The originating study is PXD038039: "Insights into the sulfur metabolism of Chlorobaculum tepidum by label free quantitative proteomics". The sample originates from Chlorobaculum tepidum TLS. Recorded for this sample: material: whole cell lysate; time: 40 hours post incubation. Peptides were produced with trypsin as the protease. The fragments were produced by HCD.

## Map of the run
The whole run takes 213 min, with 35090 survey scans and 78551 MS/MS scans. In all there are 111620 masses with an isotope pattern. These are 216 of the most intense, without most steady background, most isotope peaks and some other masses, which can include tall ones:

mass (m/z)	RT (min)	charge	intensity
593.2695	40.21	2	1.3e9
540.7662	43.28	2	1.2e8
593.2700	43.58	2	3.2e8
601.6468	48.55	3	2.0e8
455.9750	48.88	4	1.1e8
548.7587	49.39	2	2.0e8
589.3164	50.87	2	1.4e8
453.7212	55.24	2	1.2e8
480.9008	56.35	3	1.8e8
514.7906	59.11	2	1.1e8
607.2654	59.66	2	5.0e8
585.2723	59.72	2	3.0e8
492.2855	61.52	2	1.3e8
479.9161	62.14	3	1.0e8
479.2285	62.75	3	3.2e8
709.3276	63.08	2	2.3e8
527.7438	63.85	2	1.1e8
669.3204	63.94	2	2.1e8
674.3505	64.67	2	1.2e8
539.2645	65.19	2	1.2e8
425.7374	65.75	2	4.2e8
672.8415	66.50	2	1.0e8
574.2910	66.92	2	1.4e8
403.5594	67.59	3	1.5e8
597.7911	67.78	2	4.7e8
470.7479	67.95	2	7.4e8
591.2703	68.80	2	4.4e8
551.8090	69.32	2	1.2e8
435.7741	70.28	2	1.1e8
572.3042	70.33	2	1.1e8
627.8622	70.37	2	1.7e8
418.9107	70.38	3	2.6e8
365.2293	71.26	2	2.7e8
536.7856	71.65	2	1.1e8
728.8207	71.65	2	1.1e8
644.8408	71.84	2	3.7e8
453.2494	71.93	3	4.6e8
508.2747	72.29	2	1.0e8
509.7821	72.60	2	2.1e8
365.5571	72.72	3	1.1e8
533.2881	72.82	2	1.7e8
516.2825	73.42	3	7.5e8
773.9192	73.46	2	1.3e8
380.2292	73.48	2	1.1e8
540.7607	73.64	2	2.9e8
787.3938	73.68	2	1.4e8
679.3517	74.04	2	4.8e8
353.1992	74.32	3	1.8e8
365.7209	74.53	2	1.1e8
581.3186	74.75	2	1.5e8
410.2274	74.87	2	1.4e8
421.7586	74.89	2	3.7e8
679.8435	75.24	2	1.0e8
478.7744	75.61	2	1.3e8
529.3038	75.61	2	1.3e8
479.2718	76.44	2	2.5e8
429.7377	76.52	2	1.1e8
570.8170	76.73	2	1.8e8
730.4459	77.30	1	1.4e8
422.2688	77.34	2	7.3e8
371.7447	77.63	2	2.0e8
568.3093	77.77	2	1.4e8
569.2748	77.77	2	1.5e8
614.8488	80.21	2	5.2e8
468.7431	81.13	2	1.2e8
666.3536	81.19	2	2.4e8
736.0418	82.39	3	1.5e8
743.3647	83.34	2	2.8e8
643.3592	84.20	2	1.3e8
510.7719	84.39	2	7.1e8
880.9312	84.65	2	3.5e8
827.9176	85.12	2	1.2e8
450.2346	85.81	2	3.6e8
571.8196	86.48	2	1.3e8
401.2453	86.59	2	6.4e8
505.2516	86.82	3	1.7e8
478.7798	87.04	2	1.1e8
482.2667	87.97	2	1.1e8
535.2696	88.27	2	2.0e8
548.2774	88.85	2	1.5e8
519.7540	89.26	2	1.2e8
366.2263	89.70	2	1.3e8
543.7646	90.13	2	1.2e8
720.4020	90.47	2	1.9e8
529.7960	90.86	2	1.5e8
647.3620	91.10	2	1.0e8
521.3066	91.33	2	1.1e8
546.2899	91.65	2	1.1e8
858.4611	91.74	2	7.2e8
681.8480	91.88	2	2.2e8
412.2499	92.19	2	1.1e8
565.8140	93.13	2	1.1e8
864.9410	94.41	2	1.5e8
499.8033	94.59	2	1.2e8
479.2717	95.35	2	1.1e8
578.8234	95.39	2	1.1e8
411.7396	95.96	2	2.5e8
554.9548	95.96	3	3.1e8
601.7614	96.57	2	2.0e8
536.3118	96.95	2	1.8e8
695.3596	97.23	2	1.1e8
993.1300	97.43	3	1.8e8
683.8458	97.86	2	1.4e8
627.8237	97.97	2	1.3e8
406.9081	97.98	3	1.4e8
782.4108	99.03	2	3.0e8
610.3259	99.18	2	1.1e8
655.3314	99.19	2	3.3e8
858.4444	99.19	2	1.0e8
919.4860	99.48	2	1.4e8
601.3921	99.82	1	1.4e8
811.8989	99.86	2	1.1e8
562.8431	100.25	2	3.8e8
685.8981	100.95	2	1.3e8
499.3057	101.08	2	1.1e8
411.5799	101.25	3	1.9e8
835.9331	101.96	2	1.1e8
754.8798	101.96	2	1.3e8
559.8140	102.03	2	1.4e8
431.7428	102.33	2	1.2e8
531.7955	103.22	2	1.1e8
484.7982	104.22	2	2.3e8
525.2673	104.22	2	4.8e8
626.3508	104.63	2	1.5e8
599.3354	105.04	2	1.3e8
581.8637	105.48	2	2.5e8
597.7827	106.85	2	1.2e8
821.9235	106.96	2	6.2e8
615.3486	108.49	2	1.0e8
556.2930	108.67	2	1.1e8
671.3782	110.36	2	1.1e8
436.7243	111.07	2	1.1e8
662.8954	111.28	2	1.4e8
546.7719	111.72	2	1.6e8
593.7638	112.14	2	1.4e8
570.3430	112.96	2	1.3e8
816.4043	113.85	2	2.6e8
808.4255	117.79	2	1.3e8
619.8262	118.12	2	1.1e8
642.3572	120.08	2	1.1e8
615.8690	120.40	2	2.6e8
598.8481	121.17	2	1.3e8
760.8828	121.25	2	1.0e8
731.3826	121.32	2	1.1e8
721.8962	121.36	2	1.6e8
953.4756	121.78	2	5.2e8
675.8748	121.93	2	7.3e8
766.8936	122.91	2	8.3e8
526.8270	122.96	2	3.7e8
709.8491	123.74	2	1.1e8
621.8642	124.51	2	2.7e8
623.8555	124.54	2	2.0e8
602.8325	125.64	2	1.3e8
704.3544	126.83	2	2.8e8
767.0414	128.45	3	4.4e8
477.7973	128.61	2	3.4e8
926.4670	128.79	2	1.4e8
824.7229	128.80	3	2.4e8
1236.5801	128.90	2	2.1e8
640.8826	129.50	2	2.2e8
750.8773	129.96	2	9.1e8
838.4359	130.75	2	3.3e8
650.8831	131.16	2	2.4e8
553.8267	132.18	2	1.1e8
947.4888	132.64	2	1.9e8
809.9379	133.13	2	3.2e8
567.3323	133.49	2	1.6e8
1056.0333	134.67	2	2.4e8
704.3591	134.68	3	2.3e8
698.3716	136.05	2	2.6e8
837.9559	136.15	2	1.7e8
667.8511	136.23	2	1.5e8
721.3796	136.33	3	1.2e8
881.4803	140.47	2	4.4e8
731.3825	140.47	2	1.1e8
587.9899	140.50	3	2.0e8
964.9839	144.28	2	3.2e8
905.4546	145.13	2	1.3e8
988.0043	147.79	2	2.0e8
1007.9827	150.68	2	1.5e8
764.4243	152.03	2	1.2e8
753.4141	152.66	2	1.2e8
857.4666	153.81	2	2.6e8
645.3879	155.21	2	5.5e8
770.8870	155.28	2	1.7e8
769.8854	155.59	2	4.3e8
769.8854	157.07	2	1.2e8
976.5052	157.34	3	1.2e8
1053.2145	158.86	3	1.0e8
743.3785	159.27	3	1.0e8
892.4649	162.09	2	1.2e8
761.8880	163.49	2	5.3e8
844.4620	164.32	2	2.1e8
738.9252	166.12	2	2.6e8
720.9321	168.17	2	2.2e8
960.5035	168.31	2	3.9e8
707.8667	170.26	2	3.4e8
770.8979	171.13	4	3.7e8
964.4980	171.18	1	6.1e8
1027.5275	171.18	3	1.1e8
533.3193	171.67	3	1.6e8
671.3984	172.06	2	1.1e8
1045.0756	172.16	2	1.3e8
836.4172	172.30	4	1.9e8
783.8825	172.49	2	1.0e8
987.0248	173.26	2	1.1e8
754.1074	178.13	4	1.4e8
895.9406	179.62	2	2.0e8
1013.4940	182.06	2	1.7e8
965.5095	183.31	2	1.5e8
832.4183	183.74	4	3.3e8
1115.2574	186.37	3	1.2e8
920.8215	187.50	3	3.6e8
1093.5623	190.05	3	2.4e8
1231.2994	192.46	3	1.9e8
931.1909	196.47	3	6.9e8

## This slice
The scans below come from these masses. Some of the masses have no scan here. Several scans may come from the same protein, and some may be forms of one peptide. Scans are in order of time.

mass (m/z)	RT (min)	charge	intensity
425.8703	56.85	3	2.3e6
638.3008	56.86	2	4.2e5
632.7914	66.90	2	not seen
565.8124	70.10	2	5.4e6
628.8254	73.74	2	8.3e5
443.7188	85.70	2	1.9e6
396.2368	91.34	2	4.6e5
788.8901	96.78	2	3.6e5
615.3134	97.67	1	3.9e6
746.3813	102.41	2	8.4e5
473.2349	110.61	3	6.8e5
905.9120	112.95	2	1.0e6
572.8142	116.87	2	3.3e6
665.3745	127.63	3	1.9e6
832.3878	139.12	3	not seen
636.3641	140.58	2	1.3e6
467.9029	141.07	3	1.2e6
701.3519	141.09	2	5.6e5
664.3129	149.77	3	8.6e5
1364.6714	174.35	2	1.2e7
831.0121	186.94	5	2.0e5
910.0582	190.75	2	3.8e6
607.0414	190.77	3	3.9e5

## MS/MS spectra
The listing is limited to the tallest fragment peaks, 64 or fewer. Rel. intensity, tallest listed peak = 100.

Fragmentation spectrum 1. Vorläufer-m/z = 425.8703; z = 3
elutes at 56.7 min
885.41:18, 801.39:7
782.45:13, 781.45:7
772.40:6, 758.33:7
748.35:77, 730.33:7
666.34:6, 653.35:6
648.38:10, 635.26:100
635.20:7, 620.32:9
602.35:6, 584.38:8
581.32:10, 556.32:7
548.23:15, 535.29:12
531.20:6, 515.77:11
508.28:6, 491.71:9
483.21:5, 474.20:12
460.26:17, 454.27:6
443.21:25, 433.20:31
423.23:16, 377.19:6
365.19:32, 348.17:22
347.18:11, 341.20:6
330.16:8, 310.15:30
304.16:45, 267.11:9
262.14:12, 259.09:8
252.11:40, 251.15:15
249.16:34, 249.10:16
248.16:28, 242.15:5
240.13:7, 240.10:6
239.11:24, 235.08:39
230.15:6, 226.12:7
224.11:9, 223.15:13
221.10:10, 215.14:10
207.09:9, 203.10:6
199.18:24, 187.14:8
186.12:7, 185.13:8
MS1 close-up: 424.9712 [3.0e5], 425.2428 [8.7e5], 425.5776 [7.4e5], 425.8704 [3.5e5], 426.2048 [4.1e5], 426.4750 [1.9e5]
Peptide: YLNHLSDEER (high)
Fragment matches: a2 249.16; y2 304.16; internal-LNH 365.19; y3 433.20; y7^2 443.21; y8-NH3^2 491.71; y4-NH3 531.20; y4 548.23; y5 635.26; y6-H2O 730.33; y6 748.35; y7 885.41

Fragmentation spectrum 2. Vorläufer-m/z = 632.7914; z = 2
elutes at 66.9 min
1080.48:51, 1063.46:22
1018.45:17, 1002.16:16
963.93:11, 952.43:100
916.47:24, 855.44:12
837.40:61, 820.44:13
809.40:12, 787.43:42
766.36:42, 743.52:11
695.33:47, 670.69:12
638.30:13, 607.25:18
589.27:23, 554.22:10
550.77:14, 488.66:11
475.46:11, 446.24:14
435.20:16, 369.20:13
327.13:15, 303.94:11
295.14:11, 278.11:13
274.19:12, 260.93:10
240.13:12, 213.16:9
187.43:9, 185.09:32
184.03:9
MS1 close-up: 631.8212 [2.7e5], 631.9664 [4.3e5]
Peptide: SPQDAAGWYNR (high)
Fragment matches: b2 185.09; internal-YN 278.11; b3-H2O 295.14; y3-NH3 435.20; y10^2 589.27; y4 638.30; y5 695.33; y6 766.36; y7 837.40; y8 952.43; y9-NH3 1063.46; y9 1080.48

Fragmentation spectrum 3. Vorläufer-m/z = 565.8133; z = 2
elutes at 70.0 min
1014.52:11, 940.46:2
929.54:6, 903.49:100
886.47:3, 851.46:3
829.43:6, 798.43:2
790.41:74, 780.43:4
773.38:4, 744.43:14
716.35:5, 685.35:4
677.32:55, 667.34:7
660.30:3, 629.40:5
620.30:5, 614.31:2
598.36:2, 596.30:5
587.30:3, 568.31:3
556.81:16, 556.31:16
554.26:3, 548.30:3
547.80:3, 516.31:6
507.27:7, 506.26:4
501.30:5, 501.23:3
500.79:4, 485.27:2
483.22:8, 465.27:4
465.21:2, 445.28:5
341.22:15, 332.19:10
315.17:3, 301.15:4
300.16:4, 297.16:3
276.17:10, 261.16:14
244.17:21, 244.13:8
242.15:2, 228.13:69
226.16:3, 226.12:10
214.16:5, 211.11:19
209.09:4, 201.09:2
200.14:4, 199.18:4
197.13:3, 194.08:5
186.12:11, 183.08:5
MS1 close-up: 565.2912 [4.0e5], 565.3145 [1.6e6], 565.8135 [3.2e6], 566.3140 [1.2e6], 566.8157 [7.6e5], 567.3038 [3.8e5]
Peptide: VQILGNTETR (high)
Fragment matches: a2 200.14; b2-NH3 211.11; internal-QI-CO 214.16; b2 228.13; internal-QI 242.15; y2 276.17; b3 341.22; y4 506.26; y9-H2O^2 507.27; precursor-H2O^2 556.81; y5 620.30; y6-NH3 660.30; y6 677.32; y7-NH3 773.38; y7 790.41; y8-NH3 886.47; y8 903.49; y9-NH3 1014.52
Probable second peptide in the scan: TAQLELDDPK [z=2] - y2 244.17; b3 301.15; y5 587.30; y6 716.35; y7 829.43

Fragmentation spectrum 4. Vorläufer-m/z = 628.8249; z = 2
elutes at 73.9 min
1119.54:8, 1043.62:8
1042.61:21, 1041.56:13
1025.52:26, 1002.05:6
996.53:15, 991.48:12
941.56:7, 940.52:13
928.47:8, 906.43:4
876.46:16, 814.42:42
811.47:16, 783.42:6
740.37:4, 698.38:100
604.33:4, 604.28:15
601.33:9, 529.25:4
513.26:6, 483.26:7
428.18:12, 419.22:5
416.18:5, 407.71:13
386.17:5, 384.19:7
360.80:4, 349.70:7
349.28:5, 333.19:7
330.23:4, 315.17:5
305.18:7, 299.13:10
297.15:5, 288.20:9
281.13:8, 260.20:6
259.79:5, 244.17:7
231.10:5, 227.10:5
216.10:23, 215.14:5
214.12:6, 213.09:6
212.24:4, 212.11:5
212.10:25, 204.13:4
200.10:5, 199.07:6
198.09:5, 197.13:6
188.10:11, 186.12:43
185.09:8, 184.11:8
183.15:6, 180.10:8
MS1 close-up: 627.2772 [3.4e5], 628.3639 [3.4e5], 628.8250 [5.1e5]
Peptide: NTTEIPPSELR (high)
Fragment matches: a2 188.10; b2-H2O 198.09; b2-NH3 199.07; b2 216.10; y2 288.20; b3-H2O 299.13; y6^2 349.70; b4-H2O 428.18; y5 601.33; y6 698.38; y7 811.47; y8 940.52; y9 1041.56

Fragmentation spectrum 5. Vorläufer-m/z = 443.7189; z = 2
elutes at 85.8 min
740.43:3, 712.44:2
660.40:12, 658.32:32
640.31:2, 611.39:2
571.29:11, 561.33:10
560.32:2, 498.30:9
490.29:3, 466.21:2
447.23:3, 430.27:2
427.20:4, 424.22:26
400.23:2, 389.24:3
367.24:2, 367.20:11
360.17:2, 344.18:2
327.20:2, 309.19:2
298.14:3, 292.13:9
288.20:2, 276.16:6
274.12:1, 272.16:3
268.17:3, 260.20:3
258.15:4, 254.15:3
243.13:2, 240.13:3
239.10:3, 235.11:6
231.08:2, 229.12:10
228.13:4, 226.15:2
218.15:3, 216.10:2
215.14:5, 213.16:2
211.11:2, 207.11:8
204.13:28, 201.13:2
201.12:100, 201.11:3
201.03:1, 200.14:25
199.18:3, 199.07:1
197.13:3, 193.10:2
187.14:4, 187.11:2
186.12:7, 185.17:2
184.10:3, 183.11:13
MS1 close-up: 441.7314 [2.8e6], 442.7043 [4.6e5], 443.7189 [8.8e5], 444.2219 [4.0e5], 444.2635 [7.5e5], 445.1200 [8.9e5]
Peptide: DLSFGYGK (high)
Fragment matches: y2-H2O 186.12; y2-NH3 187.11; a2 201.12; y2 204.13; internal-SF-CO 207.11; b2-H2O 211.11; b2 229.12; internal-SF 235.11; internal-SFG-H2O 274.12; internal-SFG 292.13; b3-H2O 298.14; y3 367.20; y4 424.22; y5 571.29; y6-H2O 640.31; y6 658.32
Probable second peptide in the scan: NLVATLEK [z=2] - b2 228.13; y2 276.16; b3 327.20; y3 389.24; y4 490.29; y5 561.33; y6 660.40

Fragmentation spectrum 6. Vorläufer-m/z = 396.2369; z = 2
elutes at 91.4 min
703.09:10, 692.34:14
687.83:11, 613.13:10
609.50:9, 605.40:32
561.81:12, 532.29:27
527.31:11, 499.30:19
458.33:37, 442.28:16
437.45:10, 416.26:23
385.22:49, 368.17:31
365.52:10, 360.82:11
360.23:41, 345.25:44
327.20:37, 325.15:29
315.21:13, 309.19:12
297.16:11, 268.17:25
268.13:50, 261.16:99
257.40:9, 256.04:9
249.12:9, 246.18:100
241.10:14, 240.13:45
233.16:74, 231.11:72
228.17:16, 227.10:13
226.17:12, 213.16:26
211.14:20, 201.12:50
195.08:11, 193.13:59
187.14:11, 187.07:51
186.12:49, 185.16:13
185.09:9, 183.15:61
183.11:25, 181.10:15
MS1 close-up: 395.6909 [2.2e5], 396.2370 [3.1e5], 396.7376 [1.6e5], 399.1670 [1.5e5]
Peptide: GEFLVVK (high)
Fragment matches: b2 187.07; y2-H2O 228.17; y2 246.18; y3 345.25; y4 458.33; y5 605.40

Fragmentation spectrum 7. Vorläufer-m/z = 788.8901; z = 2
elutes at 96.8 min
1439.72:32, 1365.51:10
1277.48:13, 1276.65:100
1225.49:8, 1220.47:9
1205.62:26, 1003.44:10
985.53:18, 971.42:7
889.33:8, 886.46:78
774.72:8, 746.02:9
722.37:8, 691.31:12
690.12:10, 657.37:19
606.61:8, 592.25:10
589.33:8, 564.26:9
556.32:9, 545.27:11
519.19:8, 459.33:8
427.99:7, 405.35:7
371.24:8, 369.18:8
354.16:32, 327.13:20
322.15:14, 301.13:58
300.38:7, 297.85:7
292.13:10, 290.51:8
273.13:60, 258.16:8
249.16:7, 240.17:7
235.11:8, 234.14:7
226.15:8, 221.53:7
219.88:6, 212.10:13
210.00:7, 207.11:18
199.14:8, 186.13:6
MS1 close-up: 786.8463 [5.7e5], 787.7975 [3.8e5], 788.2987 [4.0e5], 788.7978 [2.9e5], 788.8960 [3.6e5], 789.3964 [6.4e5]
Peptide: HYAGYVPAEALTER (fairly high)
Fragment matches: internal-YA-CO 207.11; internal-YA 235.11; a2 273.13; internal-YAG 292.13; b2 301.13; b3-H2O 354.16; internal-PAEA 369.18; a5 564.26; y5 589.33; b5 592.25; b6 691.31; y8 886.46; y9 985.53; y11 1205.62; y12 1276.65; y13 1439.72

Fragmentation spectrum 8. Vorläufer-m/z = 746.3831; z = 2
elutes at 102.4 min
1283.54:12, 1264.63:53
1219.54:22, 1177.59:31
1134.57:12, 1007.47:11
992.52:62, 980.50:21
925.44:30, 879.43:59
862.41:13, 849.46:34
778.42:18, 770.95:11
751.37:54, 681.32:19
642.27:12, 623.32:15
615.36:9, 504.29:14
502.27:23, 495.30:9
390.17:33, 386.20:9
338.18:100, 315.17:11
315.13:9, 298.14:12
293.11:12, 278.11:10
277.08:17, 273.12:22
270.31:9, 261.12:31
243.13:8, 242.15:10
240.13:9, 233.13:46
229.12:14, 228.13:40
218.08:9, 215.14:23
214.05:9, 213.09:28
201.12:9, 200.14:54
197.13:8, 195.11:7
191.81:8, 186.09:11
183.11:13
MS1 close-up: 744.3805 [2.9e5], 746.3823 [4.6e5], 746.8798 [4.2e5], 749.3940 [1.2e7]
Peptide: NLSGQLQGAVADYR (high)
Fragment matches: internal-LS-H2O 183.11; internal-GQ 186.09; a2 200.14; internal-LS 201.12; b2 228.13; internal-QL 242.15; internal-SGQ 273.12; b3-NH3 298.14; b3 315.17; y2 338.18; internal-LSGQ 386.20; y5 623.32; y7 751.37; y8-NH3 862.41; y8 879.43; y9 992.52; y11 1177.59; y12 1264.63

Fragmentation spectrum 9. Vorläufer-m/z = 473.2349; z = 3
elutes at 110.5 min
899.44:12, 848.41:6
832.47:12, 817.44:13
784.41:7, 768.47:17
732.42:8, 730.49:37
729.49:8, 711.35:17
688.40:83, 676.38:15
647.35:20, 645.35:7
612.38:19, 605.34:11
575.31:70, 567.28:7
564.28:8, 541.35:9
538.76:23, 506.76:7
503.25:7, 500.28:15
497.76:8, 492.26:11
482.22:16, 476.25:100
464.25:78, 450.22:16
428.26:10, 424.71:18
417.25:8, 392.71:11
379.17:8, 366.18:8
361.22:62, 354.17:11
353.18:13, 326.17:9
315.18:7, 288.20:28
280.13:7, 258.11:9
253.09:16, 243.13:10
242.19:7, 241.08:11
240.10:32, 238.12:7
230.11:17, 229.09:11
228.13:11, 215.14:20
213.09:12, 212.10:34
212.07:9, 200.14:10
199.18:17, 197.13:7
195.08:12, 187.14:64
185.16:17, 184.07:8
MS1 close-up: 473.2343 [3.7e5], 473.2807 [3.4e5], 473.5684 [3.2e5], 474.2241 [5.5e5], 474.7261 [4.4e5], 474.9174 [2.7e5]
Peptide: NNIIDHFM[Oxidation]EIR (fairly high)
Fragment matches: b2-NH3 212.07; b2 229.09; y2 288.20; y6-CH4SO^2 392.71; y3 417.25; y6^2 424.71; y7-CH4SO^2 450.22; y7^2 482.22; y4-CH4SO 500.28; y8-CH4SO^2 506.76; y8^2 538.76; y4 564.28; y5-CH4SO 647.35; y5 711.35; y6-CH4SO 784.41; y6 848.41; y7-CH4SO 899.44

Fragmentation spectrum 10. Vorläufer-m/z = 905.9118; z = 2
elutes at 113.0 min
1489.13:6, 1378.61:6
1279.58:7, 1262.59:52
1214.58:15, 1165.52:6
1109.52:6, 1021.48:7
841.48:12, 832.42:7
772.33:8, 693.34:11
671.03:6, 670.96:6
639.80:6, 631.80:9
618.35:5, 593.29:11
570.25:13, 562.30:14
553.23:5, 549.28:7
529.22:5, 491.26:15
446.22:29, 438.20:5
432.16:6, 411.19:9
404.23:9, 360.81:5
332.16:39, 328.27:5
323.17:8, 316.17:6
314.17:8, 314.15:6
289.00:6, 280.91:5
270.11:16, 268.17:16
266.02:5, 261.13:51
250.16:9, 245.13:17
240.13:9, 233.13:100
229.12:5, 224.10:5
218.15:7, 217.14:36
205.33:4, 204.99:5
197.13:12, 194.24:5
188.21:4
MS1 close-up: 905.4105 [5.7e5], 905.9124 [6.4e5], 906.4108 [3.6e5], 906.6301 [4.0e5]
Peptide: unassigned
A peptide near this m/z would explain some peaks: M[Oxidation]IATDPGSVNDMASWAK [z=2] - y2 218.15; b2 261.13; b3 332.16; y3 404.23; y4 491.26; y5 562.30; y6 693.34; y9 1021.48; y11 1165.52; y12 1262.59

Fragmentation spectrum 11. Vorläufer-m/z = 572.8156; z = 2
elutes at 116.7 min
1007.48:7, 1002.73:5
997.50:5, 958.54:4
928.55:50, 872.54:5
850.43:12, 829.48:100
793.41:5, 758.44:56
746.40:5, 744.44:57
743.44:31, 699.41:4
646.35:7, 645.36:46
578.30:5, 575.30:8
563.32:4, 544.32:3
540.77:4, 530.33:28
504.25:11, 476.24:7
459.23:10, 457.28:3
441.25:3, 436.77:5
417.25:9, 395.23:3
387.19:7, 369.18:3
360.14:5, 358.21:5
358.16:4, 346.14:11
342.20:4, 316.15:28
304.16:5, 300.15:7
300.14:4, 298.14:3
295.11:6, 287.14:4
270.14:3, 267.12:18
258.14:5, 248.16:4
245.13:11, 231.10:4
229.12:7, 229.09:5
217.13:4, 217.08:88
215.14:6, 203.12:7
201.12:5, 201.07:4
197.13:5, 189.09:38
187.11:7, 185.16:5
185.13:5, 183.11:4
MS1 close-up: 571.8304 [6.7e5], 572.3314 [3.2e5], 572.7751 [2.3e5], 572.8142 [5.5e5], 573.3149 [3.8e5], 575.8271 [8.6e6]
Peptide: SEVALDLIER (high)
Fragment matches: internal-AL 185.13; a2 189.09; internal-EV-CO 201.12; b2 217.08; internal-EV 229.12; y2-NH3 287.14; b3-H2O 298.14; internal-EVA 300.15; y2 304.16; b3 316.15; internal-LDL 342.20; b4-H2O 369.18; b4 387.19; y3 417.25; y4 530.33; y5 645.36; y6 758.44; y7 829.48; y8 928.55

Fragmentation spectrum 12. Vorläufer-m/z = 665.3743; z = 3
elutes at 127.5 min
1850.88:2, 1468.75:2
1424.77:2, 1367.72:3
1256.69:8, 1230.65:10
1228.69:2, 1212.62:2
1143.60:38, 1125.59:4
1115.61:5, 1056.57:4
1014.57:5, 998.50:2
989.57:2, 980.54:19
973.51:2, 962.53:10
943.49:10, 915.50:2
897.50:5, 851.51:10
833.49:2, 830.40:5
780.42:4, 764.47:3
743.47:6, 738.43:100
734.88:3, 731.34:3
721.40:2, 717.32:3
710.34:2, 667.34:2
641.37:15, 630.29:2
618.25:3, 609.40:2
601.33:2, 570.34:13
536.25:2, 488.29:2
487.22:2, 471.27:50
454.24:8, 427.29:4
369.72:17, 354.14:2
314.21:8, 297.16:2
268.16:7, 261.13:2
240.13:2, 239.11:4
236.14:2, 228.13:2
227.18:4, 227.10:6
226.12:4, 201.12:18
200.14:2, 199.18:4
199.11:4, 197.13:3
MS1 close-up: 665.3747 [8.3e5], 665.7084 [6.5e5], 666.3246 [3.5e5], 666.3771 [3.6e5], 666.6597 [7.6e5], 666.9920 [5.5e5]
Peptide: TVLIVTHSEYLPAVPQAR (high)
Fragment matches: internal-VP 197.13; internal-LI-CO 199.18; b2 201.12; internal-PQ 226.12; internal-LI 227.18; y4^2 236.14; internal-TH 239.11; internal-PAV 268.16; internal-PQA 297.16; b3 314.21; internal-HSE 354.14; y7^2 369.72; b4 427.29; y4-NH3 454.24; y4 471.27; y5 570.34; b6-H2O 609.40; y6 641.37; y7-NH3 721.40; y13^2 734.88; y7 738.43; b7 764.47; b8-H2O 833.49; b8 851.51; y16^2 897.50; b9-H2O 962.53; b9 980.54; y9 1014.57; a10 1115.61; b10-H2O 1125.59; b10 1143.60; a11 1228.69; y11 1230.65; b11 1256.69; b13 1424.77; y13 1468.75

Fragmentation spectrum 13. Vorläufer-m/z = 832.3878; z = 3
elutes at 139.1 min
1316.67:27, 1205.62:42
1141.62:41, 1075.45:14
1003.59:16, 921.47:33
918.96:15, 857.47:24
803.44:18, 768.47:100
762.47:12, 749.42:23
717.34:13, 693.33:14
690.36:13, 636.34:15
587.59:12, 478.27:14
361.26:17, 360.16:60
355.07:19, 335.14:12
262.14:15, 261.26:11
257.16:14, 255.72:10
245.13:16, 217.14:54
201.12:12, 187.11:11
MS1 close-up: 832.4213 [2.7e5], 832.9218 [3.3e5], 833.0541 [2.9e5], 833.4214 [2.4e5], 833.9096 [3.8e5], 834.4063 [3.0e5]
Peptide: no peptide assigned
A peptide near this m/z would explain some peaks: MIDVGGGIGDISAAM[Oxidation]LK [z=2] - b2 245.13; b3 360.16; y4 478.27; y6 636.34; y7 749.42; y9 921.47; y13 1205.62

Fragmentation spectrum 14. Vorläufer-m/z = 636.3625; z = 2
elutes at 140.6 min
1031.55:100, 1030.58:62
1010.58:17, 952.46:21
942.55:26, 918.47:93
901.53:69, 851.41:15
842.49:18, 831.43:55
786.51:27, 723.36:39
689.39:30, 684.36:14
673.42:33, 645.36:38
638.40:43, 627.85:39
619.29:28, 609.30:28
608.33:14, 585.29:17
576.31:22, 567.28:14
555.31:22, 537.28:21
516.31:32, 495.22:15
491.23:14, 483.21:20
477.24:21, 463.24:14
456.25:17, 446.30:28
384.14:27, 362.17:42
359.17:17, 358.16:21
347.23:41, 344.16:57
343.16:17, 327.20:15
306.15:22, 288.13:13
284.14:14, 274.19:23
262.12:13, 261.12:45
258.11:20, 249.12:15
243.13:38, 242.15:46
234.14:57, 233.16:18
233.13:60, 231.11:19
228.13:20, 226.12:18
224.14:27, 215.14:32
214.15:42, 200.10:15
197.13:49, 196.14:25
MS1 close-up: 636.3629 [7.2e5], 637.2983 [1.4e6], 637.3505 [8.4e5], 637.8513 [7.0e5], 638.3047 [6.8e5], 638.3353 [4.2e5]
Peptide: GALEDLNLVISK (high)
Fragment matches: a3 214.15; b3-H2O 224.14; y2 234.14; b3 242.15; internal-NLV 327.20; internal-DLN 343.16; y3 347.23; internal-LED 358.16; y4 446.30; internal-DLNL 456.25; precursor-NH3^2 627.85; y6 673.42; y7 786.51; y8 901.53; y9 1030.58
Probable second peptide in the scan: QLLSWELEVR [z=2] - y2 274.19; y4 516.31; y5 645.36; y6 831.43; y7 918.47; y8 1031.55

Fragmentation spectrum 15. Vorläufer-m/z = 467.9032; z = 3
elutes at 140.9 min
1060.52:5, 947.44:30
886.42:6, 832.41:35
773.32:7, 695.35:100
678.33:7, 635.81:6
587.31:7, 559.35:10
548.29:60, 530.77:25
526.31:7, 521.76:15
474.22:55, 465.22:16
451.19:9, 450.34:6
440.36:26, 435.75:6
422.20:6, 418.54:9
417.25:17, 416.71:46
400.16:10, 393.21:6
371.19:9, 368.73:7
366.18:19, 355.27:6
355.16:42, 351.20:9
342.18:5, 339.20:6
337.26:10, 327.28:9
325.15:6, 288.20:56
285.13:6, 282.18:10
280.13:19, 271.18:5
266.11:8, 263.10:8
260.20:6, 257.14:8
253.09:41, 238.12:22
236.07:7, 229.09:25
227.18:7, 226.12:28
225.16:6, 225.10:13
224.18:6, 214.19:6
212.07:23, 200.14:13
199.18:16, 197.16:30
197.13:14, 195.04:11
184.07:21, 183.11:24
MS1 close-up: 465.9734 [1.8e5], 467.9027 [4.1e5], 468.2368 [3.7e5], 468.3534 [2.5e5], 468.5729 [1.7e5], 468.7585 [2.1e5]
Compared with scan 9, the neutral mass is about 16.00 Da lighter. Recurring here: that scan's b2, y2 and y3. Shifted by that mass, divided by the ion's charge: scan 9's y4 to 548.29, y5 to 695.35, y6 to 832.41, y6^2 to 416.71, y7^2 to 474.22.
Peptide: NNIIDHFMEIR (high)
Fragment matches: internal-II-CO 199.18; b2-NH3 212.07; internal-DH-CO 225.10; internal-II 227.18; b2 229.09; internal-DH 253.09; internal-HF-CO 257.14; y2-NH3 271.18; internal-HF 285.13; y2 288.20; b3-NH3 325.15; b3 342.18; internal-IDH 366.18; internal-DHF 400.16; y6^2 416.71; y3 417.25; y7-H2O^2 465.22; y7^2 474.22; y8-H2O^2 521.76; y8^2 530.77; y4 548.29; y9^2 587.31; y10-NH3^2 635.81; y5-NH3 678.33; y5 695.35; y6 832.41; y7 947.44; y8 1060.52

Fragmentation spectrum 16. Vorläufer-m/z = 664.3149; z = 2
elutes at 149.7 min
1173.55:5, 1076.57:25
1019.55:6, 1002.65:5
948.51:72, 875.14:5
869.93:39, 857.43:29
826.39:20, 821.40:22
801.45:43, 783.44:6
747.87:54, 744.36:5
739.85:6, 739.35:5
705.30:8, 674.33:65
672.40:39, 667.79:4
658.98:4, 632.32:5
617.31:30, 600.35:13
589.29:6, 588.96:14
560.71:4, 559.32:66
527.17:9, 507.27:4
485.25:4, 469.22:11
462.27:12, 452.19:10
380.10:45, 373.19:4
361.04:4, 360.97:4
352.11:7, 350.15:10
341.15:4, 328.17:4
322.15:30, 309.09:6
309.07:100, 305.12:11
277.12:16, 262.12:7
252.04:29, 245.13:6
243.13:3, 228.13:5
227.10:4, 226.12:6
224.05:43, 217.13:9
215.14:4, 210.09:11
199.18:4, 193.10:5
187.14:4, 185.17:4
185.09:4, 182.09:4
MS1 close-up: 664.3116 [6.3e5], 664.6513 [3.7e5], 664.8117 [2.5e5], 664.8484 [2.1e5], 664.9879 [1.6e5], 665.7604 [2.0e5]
Peptide: unidentified

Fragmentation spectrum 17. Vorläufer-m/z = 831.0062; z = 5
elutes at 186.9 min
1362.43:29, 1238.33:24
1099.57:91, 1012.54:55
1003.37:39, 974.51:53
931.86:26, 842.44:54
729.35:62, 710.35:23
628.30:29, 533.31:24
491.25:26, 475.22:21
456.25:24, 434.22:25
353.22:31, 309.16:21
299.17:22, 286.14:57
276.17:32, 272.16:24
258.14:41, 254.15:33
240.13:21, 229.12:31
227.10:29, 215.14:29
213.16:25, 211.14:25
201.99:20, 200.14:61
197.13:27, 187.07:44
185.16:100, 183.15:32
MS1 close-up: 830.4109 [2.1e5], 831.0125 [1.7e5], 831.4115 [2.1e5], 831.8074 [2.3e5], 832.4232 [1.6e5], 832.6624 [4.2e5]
Peptide: unidentified

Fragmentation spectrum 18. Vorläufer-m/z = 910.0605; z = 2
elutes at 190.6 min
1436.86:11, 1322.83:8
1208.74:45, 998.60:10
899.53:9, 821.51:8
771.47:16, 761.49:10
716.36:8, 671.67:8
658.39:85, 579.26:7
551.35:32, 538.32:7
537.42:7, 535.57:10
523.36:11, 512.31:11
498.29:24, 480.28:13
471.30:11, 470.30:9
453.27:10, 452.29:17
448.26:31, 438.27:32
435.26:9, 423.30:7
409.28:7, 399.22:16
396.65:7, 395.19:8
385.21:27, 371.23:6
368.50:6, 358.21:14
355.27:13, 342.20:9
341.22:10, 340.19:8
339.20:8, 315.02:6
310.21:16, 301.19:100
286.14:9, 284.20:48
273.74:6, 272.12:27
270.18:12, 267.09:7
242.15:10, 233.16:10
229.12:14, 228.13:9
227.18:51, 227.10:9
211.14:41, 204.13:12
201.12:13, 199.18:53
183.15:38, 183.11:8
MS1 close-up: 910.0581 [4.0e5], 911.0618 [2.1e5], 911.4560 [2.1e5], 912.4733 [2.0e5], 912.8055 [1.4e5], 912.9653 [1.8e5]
Peptide: LLGVDLPLVQLPIFPGK (high)
Fragment matches: internal-LP-CO 183.15; a2 199.18; internal-DL-CO 201.12; y2 204.13; internal-LP 211.14; b2 227.18; internal-VQ 228.13; internal-DL 229.12; internal-QL 242.15; internal-LGV 270.18; internal-GVD 272.12; b3 284.20; y3 301.19; internal-PLV 310.21; internal-QLP 339.20; internal-LVQ 341.22; internal-PIF 358.21; internal-LGVD 385.21; internal-LPLV 423.30; internal-PLVQ 438.27; y4 448.26; internal-QLPI 452.29; a5 470.30; internal-LPIF 471.30; b5-H2O 480.28; b5 498.29; internal-PLVQL 551.35; y6 658.39; y7 771.47; b8 821.51; y8 899.53; y9 998.60; y11 1208.74; y13 1436.86

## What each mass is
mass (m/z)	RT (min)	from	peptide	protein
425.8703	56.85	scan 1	YLNHLSDEER	hprK
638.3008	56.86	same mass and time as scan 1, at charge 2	YLNHLSDEER	hprK
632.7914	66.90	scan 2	SPQDAAGWYNR	TPR domain protein (Q8KAT0)
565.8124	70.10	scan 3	VQILGNTETR	hprK
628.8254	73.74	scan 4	NTTEIPPSELR	ABC transporter, ATP-binding protein (Q8KDF8)
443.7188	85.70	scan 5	DLSFGYGK	ABC transporter, ATP-binding protein (Q8KDF8)
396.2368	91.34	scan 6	GEFLVVK	ABC transporter, ATP-binding protein (Q8KDF8)
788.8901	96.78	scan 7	HYAGYVPAEALTER	hprK
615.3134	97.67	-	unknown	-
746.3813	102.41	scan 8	NLSGQLQGAVADYR	TPR domain protein (Q8KAT0)
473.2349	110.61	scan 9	NNIIDHFM[Oxidation]EIR	hprK
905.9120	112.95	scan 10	unknown	-
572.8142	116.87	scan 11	SEVALDLIER	hprK
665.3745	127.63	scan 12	TVLIVTHSEYLPAVPQAR	ABC transporter, ATP-binding protein (Q8KDF8)
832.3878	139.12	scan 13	unknown	-
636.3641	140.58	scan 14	GALEDLNLVISK	TPR domain protein (Q8KAT0)
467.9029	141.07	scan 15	NNIIDHFMEIR	hprK
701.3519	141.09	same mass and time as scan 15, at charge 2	NNIIDHFMEIR	hprK
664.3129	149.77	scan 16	unknown	-
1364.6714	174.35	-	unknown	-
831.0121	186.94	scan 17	unknown	-
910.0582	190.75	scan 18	LLGVDLPLVQLPIFPGK	hprK
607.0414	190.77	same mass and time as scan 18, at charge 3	LLGVDLPLVQLPIFPGK	hprK

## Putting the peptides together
- Scans 1, 3, 7, 9, 11, 15 and 18: 6 peptides of HPr kinase/phosphorylase (hprK, Q8KBZ7). These scans cover residues 67-86, 175-184, 210-220, 269-285 and 302-315 of its 342 residues.
- Scans 2, 8 and 14: 3 peptides of TPR domain protein (CT2075, Q8KAT0). These scans cover residues 157-170 and 232-254 of its 297 residues.
- Scans 4, 5, 6 and 12: 4 peptides of ABC transporter, ATP-binding protein (CT1092, Q8KDF8). These scans cover residues 9-16, 32-38, 69-79 and 193-210 of its 222 residues.